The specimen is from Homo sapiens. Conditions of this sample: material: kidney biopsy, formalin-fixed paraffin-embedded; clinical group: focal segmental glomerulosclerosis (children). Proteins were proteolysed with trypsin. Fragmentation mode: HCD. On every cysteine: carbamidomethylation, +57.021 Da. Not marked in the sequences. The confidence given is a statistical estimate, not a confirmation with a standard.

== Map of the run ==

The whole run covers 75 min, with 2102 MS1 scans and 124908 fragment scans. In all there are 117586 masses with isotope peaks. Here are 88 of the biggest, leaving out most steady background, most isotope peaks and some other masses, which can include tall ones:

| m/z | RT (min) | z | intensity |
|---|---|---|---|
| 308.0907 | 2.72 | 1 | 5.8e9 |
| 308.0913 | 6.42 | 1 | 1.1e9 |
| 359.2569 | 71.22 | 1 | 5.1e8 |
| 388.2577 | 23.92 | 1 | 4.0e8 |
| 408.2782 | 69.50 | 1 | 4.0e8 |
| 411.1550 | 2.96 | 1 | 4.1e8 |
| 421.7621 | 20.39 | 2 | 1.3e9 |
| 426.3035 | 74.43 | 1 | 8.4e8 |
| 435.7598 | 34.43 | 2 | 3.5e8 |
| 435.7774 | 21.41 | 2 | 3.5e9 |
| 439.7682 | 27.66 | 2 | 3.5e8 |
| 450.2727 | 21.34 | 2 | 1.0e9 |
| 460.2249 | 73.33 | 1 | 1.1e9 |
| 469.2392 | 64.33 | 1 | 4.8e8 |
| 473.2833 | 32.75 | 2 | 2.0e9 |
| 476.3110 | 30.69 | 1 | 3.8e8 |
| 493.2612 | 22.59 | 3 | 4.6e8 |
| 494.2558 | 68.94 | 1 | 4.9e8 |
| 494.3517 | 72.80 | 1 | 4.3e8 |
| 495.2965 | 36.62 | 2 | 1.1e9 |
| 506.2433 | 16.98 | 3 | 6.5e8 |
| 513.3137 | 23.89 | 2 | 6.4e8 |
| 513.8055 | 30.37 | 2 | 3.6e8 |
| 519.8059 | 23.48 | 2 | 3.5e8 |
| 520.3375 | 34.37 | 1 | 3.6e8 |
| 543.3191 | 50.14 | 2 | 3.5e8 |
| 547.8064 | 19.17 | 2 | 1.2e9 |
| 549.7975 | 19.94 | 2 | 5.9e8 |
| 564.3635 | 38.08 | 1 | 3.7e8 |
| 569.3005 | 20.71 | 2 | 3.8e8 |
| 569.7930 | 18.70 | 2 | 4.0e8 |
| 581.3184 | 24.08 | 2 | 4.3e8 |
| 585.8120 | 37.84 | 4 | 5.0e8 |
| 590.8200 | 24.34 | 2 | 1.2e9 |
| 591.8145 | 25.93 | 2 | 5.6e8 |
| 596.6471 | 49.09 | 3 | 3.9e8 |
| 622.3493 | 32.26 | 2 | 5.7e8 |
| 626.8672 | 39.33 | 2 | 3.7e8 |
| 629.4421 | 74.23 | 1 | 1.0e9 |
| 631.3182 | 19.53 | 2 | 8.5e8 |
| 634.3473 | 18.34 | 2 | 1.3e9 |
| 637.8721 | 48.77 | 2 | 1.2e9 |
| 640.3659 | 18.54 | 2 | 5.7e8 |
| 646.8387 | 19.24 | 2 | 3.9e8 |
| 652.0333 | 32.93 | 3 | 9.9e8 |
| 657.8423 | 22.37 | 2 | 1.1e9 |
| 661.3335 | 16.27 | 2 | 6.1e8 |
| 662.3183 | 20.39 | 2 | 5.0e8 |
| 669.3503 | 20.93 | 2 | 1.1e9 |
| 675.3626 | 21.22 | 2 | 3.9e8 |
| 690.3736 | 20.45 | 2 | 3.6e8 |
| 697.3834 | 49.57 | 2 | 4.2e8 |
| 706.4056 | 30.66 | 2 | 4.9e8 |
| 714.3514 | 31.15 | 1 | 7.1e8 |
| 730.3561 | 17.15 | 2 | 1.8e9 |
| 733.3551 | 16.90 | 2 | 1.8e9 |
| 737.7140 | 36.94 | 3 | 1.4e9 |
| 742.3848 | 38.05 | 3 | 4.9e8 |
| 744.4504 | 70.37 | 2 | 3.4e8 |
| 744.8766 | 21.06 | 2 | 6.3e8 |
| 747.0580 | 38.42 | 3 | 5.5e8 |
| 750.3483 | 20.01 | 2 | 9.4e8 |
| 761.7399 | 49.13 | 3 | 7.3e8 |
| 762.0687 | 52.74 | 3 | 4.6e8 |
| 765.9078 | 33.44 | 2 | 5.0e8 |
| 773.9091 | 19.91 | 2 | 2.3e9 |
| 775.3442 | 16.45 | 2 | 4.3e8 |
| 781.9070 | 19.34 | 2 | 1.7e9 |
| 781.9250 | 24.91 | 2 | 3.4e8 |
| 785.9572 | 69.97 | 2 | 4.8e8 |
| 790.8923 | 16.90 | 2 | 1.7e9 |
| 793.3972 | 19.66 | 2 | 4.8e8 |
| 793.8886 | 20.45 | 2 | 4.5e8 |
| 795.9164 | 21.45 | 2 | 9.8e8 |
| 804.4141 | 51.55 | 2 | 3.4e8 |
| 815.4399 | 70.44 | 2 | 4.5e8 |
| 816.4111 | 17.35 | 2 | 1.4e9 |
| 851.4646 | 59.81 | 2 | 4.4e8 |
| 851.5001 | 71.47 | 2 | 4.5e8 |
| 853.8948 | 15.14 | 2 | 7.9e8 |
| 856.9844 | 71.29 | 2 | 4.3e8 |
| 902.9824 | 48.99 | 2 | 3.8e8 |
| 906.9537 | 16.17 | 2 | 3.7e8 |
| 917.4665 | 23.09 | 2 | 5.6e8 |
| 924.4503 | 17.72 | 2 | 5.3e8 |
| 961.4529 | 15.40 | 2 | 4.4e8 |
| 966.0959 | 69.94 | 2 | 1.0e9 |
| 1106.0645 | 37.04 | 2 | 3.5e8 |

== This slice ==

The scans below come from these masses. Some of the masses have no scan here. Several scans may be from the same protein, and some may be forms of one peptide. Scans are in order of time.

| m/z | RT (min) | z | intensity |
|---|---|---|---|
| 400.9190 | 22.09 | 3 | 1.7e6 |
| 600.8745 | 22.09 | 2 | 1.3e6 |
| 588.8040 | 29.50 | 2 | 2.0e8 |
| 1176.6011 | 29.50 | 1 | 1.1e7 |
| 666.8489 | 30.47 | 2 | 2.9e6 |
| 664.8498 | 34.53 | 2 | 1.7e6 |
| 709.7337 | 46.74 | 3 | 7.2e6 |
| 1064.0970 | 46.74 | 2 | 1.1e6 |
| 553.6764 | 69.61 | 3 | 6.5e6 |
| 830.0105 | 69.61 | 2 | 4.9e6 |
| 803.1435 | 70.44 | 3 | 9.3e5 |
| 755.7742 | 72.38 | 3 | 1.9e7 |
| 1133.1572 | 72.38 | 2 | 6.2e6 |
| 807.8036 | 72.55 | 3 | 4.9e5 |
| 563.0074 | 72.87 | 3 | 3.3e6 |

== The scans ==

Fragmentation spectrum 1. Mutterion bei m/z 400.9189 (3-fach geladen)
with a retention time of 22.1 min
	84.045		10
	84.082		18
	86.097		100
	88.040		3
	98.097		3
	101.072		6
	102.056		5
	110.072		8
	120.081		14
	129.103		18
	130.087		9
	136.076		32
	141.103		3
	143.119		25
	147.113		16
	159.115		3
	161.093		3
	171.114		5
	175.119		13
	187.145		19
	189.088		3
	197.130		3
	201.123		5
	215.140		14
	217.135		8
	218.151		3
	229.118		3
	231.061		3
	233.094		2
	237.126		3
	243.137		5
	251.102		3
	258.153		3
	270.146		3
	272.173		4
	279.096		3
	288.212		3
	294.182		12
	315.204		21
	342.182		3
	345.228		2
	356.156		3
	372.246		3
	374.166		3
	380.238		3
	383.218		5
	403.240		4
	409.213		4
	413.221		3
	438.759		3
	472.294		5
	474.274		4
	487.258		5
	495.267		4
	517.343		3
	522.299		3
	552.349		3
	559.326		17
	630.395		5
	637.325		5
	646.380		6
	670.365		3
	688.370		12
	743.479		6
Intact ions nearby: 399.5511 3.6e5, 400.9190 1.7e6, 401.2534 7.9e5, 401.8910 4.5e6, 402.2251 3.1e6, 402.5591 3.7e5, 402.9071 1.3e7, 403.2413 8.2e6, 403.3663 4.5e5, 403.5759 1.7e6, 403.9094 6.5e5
Ion assignments: {"147.113": "y1 +K", "630.395": "y5", "743.479": "y6 +I", "372.246": "y6²⁺", "171.114": "b2 +GL", "129.103": "y1-H2O", "130.087": "y1-NH3", "143.119": "a2", "84.045": "Q-NH3 immonium", "84.082": "K-NH3 immonium", "86.097": "L/I immonium", "101.072": "Q immonium"}
Putative peptide: GLTSVINQKLK (90%)
From: L-lactate dehydrogenase B chain (LDHB, P07195)

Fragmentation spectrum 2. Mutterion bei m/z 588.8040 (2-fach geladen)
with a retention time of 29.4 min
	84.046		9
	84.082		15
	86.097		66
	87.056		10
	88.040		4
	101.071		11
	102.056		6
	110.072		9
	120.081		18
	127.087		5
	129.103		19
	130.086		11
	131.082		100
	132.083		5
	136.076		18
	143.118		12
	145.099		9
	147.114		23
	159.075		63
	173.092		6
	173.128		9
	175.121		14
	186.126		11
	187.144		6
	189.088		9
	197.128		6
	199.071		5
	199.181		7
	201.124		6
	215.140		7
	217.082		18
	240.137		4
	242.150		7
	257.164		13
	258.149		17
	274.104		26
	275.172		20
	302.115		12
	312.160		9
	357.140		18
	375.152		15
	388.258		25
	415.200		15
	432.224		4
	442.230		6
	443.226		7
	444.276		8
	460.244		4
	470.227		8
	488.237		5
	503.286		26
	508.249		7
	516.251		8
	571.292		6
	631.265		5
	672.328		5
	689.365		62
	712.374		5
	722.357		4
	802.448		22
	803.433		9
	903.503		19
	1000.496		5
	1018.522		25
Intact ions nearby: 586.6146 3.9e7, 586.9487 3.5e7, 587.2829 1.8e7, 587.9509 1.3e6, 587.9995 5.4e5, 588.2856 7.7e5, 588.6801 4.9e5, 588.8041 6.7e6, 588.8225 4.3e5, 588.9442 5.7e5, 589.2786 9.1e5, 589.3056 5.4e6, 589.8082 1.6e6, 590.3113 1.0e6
Ion assignments: {"147.114": "y1 +K", "275.172": "y2 +Q", "388.258": "y3 +I", "503.286": "y4 +D", "689.365": "y5 +W", "802.448": "y6 +L", "903.503": "y7 +T", "1018.522": "y8 +D", "159.075": "b2 +SA", "274.104": "b3 +D", "375.152": "b4 +T", "488.237": "b5 +L", "129.103": "y1-H2O", "130.086": "y1-NH3", "257.164": "y2-H2O", "258.149": "y2-NH3", "672.328": "y5-NH3", "357.140": "b4-H2O", "470.227": "b5-H2O", "131.082": "a2", "460.244": "a5", "187.144": "internal TL-CO", "189.088": "internal DT-CO", "197.128": "internal TL-H2O", "199.071": "internal DT-H2O", "215.140": "internal TL", "217.082": "internal DT", "242.150": "internal IQ", "302.115": "internal WD", "415.200": "internal LWD", "84.046": "Q-NH3 immonium", "84.082": "K-NH3 immonium", "86.097": "L/I immonium", "88.040": "D immonium", "101.071": "Q immonium"}
Putative peptide: SADTLWDIQK (99%)
From: L-lactate dehydrogenase B chain (LDHB, P07195)

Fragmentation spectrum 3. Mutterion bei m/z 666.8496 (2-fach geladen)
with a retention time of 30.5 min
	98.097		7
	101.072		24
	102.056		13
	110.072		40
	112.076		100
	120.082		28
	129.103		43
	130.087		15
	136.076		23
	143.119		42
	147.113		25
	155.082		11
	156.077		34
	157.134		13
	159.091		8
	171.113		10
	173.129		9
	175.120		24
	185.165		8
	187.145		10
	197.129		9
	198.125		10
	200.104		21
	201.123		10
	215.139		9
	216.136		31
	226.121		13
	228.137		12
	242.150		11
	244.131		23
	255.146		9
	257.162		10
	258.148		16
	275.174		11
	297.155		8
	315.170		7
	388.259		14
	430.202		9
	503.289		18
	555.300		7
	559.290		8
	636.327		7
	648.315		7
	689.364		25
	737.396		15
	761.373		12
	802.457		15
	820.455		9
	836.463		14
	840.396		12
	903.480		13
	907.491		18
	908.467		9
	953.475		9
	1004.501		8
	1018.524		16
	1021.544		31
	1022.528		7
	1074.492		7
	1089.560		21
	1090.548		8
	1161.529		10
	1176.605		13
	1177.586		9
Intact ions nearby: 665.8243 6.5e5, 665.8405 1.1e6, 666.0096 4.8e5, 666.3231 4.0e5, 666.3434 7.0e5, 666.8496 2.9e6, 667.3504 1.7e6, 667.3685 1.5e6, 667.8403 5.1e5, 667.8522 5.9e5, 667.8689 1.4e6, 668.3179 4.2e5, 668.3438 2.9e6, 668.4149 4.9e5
Relative to scan 2, this peptide measures about 156.09 Da heavier. The peaks in common include that scan's y1, y2, y3, y4, y5, y6 and y8. Moved by the same mass: that scan's b2 to 315.170 (b3 here), b3 to 430.202 (b4 here).
Ion assignments: {"147.113": "y1 +K", "275.174": "y2 +Q", "388.259": "y3 +I", "503.289": "y4 +D", "689.364": "y5 +W", "802.457": "y6 +L", "903.480": "y7 +T", "1018.524": "y8 +D", "1089.560": "y9 +A", "1176.605": "y10 +S", "244.131": "b2 +K[+27.9949]S", "315.170": "b3 +A", "430.202": "b4 +D", "130.087": "y1-NH3", "257.162": "y2-H2O", "258.148": "y2-NH3", "226.121": "b2-H2O", "297.155": "b3-H2O", "129.103": "a1", "216.136": "a2", "101.072": "Q immonium", "159.091": "W immonium"}
Putative peptide: K[+27.9949]SADTLWDIQK (90%)
From: L-lactate dehydrogenase B chain (LDHB, P07195)

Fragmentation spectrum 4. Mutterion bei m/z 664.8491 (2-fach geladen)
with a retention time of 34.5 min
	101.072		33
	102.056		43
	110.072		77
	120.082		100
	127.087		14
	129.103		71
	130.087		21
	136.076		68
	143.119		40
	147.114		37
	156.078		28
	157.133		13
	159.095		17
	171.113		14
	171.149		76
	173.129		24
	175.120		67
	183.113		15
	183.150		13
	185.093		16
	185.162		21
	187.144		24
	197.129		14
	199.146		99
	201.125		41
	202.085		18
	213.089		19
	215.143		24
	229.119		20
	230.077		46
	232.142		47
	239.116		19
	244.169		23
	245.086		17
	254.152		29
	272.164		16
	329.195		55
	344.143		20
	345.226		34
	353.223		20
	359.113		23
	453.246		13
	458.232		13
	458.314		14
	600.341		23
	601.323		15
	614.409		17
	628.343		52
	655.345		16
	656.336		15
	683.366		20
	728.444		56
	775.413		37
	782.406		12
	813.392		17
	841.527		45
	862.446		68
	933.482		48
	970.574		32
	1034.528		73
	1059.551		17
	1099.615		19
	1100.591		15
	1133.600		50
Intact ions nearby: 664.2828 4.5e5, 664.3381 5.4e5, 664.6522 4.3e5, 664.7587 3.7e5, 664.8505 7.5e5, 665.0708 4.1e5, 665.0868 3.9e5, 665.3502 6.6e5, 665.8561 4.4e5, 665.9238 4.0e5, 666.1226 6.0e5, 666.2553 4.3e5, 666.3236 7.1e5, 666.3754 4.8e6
Ion assignments: {"175.120": "y1 +R", "232.142": "y2 +G", "345.226": "y3 +L", "458.314": "y4 +L", "614.409": "y5 +K[+27.9949]", "728.444": "y6 +N", "841.527": "y7 +L", "970.574": "y8 +E", "1099.615": "y9 +E", "230.077": "b2 +ND", "202.085": "a2", "656.336": "precursor-NH3²⁺", "102.056": "E immonium"}
Putative peptide: NDEELNK[+27.9949]LLGR (90%)
From: Histone H2A type 1-B/E (H2AC4, P04908) (or a close relative)

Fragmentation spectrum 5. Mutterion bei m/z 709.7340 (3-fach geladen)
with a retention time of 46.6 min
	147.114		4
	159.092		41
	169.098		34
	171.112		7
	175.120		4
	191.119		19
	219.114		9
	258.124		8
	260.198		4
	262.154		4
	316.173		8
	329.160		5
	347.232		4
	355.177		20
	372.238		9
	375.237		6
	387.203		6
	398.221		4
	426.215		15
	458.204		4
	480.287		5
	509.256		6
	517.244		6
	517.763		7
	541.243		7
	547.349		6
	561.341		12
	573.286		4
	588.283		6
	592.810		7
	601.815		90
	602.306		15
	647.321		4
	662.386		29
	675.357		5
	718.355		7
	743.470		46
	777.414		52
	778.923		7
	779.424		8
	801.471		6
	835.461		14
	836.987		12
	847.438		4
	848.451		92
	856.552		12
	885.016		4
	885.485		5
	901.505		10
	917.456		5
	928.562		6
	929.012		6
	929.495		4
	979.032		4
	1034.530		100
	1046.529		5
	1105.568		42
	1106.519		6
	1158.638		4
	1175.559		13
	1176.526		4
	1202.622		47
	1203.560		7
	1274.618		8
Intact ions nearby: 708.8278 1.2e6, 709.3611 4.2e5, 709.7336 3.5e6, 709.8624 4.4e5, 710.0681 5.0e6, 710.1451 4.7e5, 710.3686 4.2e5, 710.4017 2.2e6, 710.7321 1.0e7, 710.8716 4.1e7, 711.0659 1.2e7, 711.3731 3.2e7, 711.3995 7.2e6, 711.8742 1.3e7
Ion assignments: {"147.114": "y1 +K", "260.198": "y2 +L", "917.456": "y8", "1158.638": "y10 +LK", "778.923": "y13²⁺ +NQK[+27.9949]", "835.461": "y14²⁺ +I", "979.032": "y17²⁺ +TSV", "171.112": "b2 +GL", "779.424": "y13²⁺ M+1"}
Putative peptide: GLTSVINQK[+27.9949]LKDDEVAQLK (35%)
From: L-lactate dehydrogenase B chain (LDHB, P07195), if the peptide is right

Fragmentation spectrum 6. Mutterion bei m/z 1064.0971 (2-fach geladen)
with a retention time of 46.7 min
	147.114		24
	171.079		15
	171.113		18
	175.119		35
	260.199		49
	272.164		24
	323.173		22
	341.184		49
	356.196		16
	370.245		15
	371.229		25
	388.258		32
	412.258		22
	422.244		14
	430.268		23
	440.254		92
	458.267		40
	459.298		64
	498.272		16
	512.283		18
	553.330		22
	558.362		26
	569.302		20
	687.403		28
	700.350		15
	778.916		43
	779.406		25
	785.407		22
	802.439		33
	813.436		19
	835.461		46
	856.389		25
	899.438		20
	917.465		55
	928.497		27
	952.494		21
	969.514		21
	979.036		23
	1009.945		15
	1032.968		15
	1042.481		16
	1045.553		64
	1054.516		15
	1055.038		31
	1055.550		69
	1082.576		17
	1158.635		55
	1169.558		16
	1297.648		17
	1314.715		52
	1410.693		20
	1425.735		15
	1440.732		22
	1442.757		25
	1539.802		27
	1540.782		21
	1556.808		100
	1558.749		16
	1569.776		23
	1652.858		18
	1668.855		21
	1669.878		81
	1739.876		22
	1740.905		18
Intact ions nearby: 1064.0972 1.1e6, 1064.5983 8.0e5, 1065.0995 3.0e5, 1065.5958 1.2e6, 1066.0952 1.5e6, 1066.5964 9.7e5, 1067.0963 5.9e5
Compared with scan 1, this peptide measures about 926.44 Da heavier. Recurring here: scan 1's b2 and y1. Shifted by that mass, divided by the ion's charge: that scan's y5 to 1556.808 (y13 here), y6²⁺ to 835.461 (y14²⁺ here).
Ion assignments: {"147.114": "y1 +K", "260.199": "y2 +L", "388.258": "y3 +Q", "459.298": "y4 +A", "558.362": "y5 +V", "687.403": "y6 +E", "802.439": "y7 +D", "917.465": "y8 +D", "1045.553": "y9 +K", "1158.635": "y10 +L", "1314.715": "y11 +K[+27.9949]", "1442.757": "y12 +Q", "1556.808": "y13 +N", "778.916": "y13²⁺", "835.461": "y14²⁺ +I", "928.497": "y16²⁺ +SV", "979.036": "y17²⁺ +T", "171.113": "b2 +GL", "272.164": "b3 +T", "458.267": "b5 +SV", "813.436": "b8 +INQ", "785.407": "b14²⁺", "1668.855": "b15 +V", "370.245": "y3-H2O", "371.229": "y3-NH3", "899.438": "y8-H2O", "1425.735": "y12-NH3", "1539.802": "y13-NH3", "1652.858": "y14-NH3", "341.184": "b4-H2O", "440.254": "b5-H2O", "553.330": "b6-H2O", "952.494": "b9-NH3", "430.268": "a5", "356.196": "internal INQ", "412.258": "internal VAQL", "512.283": "internal INQK[+27.9949]"}
Putative peptide: GLTSVINQK[+27.9949]LKDDEVAQLK (90%)
From: L-lactate dehydrogenase B chain (LDHB, P07195)

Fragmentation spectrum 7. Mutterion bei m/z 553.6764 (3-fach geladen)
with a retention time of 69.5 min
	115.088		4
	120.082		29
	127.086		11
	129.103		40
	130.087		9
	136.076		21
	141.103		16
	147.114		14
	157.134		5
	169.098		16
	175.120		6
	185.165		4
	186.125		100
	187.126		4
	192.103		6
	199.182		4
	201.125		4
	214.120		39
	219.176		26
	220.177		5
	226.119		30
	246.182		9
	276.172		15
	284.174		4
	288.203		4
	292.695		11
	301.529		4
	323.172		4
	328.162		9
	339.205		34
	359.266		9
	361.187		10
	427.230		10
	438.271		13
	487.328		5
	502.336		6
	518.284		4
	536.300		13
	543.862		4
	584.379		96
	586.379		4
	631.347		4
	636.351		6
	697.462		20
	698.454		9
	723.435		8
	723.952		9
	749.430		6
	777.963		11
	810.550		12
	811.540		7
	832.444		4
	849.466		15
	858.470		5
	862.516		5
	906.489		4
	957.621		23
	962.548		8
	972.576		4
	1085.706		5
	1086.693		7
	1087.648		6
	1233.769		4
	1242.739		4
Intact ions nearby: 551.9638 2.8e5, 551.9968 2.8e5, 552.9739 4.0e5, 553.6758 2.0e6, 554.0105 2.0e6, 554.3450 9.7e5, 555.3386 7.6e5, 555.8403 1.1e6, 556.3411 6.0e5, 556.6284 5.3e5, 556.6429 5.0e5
Ion assignments: {"147.114": "y1 +K", "246.182": "y2 +V", "359.266": "y3 +I", "487.328": "y4 +Q", "584.379": "y5 +P", "292.695": "y5²⁺", "697.462": "y6 +I", "810.550": "y7 +I", "957.621": "y8 +F", "1085.706": "y9 +K", "214.120": "b2 +NV", "328.162": "b3 +N", "427.230": "b4 +V", "849.466": "b7 +FKF", "962.548": "b8 +I", "129.103": "y1-H2O", "130.087": "y1-NH3", "832.444": "b7-NH3", "186.125": "a2", "226.119": "internal PQ", "276.172": "internal FK", "339.205": "internal IPQ", "361.187": "internal NVF", "438.271": "internal PQIV", "120.082": "F immonium", "187.126": "a2 M+1"}
Putative peptide: NVNVFKFIIPQIVK (99%)
From: L-lactate dehydrogenase B chain (LDHB, P07195)

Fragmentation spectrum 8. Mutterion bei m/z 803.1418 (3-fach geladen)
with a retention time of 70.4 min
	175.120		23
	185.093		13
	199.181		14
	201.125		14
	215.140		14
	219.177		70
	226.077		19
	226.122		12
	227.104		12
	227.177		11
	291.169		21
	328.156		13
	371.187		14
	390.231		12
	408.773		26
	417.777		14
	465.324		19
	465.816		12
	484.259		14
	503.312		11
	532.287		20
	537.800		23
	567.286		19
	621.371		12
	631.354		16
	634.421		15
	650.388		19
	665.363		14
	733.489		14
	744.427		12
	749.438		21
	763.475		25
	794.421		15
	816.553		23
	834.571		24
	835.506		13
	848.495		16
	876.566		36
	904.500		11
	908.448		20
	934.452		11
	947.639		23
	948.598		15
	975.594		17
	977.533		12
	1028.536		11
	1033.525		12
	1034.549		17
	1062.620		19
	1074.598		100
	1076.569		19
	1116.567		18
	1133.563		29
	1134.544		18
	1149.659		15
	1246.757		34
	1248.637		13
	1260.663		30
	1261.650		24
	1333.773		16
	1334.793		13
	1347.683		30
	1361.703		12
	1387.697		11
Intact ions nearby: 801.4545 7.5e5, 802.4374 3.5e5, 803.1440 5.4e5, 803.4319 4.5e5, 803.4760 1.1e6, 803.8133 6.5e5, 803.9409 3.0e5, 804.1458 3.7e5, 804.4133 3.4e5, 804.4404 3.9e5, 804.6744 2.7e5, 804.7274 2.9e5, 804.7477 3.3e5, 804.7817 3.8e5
Ion assignments: {"175.120": "y1 +R", "621.371": "y5", "749.438": "y6 +Q", "848.495": "y7 +V", "977.533": "y8 +E", "1074.598": "y9 +P", "537.800": "y9²⁺", "1260.663": "y11 +GE", "1347.683": "y12 +S", "634.421": "b6", "733.489": "b7 +V", "417.777": "b8²⁺ +T", "947.639": "b9 +L", "408.773": "b8-H2O²⁺"}
Putative peptide: K[+14.0157]LAPPLVTLLSGEPEVQYVALR (80%)
From: AP-2 complex subunit beta (AP2B1, P63010), if the peptide is right

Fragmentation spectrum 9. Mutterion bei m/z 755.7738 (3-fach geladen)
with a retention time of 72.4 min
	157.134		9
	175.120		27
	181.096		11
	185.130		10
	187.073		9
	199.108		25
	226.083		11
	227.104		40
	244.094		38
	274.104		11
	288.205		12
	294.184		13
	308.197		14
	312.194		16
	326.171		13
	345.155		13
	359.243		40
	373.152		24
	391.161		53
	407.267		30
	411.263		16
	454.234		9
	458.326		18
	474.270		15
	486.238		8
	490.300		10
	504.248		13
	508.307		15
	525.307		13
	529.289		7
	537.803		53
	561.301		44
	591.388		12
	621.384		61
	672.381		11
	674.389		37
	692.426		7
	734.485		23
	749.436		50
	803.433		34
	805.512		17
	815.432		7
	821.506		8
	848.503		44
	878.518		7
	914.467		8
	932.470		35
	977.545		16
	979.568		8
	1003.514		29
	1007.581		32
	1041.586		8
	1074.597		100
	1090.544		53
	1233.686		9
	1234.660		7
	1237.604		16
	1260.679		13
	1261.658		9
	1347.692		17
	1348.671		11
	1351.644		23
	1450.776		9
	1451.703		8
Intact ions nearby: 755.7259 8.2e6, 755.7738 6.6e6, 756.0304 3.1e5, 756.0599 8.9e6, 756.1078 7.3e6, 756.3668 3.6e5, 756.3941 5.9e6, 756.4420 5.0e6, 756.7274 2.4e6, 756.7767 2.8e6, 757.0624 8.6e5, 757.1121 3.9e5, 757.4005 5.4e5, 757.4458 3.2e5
Ion assignments: {"175.120": "y1 +R", "288.205": "y2 +L", "359.243": "y3 +A", "621.384": "y5 +YV", "749.436": "y6 +Q", "848.503": "y7 +V", "977.545": "y8 +E", "1074.597": "y9 +P", "537.803": "y9²⁺", "1260.679": "y11 +GE", "1347.692": "y12 +S", "185.130": "b2 +LA", "591.388": "b6", "692.426": "b7 +T", "805.512": "b8 +L", "529.289": "y9-NH3²⁺", "157.134": "a2", "274.104": "internal SGE", "308.197": "internal PPL", "326.171": "internal PEV", "407.267": "internal PPLV", "411.263": "internal PLVT", "454.234": "internal PEVQ"}
Putative peptide: LAPPLVTLLSGEPEVQYVALR (99%)
From: AP-2 complex subunit beta (AP2B1, P63010)

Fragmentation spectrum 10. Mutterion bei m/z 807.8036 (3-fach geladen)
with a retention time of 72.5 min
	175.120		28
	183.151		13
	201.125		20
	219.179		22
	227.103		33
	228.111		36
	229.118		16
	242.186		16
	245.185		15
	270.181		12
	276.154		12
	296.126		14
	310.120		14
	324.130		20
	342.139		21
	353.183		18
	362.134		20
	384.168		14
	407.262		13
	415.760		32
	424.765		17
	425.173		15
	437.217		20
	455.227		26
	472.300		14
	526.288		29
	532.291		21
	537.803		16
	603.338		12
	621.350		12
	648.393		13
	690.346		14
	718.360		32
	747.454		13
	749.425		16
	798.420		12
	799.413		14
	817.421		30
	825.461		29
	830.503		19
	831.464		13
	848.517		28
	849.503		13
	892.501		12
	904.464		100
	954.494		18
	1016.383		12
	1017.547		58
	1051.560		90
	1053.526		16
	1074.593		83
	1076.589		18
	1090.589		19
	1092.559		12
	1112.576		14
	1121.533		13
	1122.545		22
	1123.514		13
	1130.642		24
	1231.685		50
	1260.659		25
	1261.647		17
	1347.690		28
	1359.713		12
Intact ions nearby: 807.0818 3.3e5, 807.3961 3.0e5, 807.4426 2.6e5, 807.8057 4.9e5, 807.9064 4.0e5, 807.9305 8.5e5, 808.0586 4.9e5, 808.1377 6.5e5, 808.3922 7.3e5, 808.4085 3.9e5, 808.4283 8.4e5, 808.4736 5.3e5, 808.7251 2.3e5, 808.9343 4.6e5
Ion assignments: {"175.120": "y1 +R", "749.425": "y6", "1074.593": "y9 +PEV", "537.803": "y9²⁺", "1260.659": "y11 +GE", "1347.690": "y12 +S", "1076.589": "y20²⁺", "270.181": "b2 +K[+27.9949]L", "848.517": "b8", "424.765": "b8²⁺", "831.464": "y7-NH3", "830.503": "b8-H2O", "415.760": "b8-H2O²⁺", "472.300": "b9-H2O²⁺", "892.501": "b17-NH3²⁺", "242.186": "a2", "407.262": "internal PPLV"}
Putative peptide: K[+27.9949]LAPPLVTLLSGEPEVQYVALR (40%)
From: AP-2 complex subunit beta (AP2B1, P63010), if the peptide is right

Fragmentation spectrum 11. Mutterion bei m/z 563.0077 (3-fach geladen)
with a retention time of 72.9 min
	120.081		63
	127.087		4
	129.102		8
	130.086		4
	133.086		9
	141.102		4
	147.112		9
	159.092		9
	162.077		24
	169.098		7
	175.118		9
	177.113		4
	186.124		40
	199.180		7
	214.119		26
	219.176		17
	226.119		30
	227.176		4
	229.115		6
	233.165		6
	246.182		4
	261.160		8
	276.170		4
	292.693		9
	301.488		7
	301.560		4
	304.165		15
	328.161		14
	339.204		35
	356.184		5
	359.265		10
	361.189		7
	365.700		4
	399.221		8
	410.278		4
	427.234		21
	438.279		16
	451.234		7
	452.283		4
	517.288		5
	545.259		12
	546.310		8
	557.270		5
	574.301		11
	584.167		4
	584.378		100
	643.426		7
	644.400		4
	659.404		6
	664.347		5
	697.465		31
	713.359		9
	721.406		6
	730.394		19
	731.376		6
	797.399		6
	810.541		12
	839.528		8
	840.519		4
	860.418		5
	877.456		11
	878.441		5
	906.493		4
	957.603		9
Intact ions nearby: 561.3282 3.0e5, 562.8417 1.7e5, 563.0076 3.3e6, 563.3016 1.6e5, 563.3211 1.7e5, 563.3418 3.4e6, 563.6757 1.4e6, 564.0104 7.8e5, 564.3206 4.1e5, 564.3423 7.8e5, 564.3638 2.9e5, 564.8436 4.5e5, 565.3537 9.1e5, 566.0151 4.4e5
Against scan 7, this peptide measures about 27.99 Da heavier. The peaks in common include scan 7's y1, y2, y3, y5, y5²⁺, y6, y7 and y8. Shifted by that mass: that scan's b7 to 877.456.
Ion assignments: {"147.112": "y1 +K", "246.182": "y2 +V", "359.265": "y3 +I", "584.378": "y5 +PQ", "292.693": "y5²⁺", "697.465": "y6 +I", "810.541": "y7 +I", "957.603": "y8 +F", "214.119": "b2 +NV", "328.161": "b3 +N", "427.234": "b4 +V", "574.301": "b5 +F", "730.394": "b6 +K[+27.9949]", "365.700": "b6²⁺", "877.456": "b7 +F", "721.406": "b12²⁺", "129.102": "y1-H2O", "130.086": "y1-NH3", "557.270": "b5-NH3", "713.359": "b6-NH3", "860.418": "b7-NH3", "186.124": "a2", "199.180": "internal II-CO", "226.119": "internal PQ", "227.176": "internal II", "233.165": "internal FI-CO", "261.160": "internal FI", "276.170": "internal FK[+27.9949]-CO", "304.165": "internal FK[+27.9949]", "339.204": "internal IPQ", "361.189": "internal NVF", "451.234": "internal FK[+27.9949]F", "120.081": "F immonium"}
Putative peptide: NVNVFK[+27.9949]FIIPQIVK (90%)
From: L-lactate dehydrogenase B chain (LDHB, P07195)

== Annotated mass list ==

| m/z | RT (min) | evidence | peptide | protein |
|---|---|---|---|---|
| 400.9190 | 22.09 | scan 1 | GLTSVINQKLK | LDHB |
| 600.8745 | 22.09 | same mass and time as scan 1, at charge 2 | GLTSVINQKLK | LDHB |
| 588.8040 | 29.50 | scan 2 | SADTLWDIQK | LDHB |
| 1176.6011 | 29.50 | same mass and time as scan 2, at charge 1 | SADTLWDIQK | LDHB |
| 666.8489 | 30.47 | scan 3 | K[+27.9949]SADTLWDIQK | LDHB |
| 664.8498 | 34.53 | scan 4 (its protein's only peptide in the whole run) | NDEELNK[+27.9949]LLGR | H2AC4 (or a close relative) (rests on one peptide) |
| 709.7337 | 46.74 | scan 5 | GLTSVINQK[+27.9949]LKDDEVAQLK (only a guess) | LDHB, if the peptide is right |
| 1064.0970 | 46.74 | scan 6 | GLTSVINQK[+27.9949]LKDDEVAQLK | LDHB |
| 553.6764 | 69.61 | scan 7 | NVNVFKFIIPQIVK | LDHB |
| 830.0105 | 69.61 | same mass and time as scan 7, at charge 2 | NVNVFKFIIPQIVK | LDHB |
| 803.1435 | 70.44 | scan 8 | K[+14.0157]LAPPLVTLLSGEPEVQYVALR (uncertain) | AP2B1, if the peptide is right |
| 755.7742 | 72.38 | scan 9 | LAPPLVTLLSGEPEVQYVALR | AP2B1 |
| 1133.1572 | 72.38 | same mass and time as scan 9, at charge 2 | LAPPLVTLLSGEPEVQYVALR | AP2B1 |
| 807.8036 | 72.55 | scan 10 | K[+27.9949]LAPPLVTLLSGEPEVQYVALR (only a guess) | AP2B1, if the peptide is right |
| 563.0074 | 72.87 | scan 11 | NVNVFK[+27.9949]FIIPQIVK | LDHB |

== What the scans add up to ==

- Scans 1, 2, 3, 6, 7 and 11: 5 peptides of L-lactate dehydrogenase B chain (LDHB, P07195). These scans cover residues 114-127 and 300-329 of its 334 residues. Scan 5 may belong here too.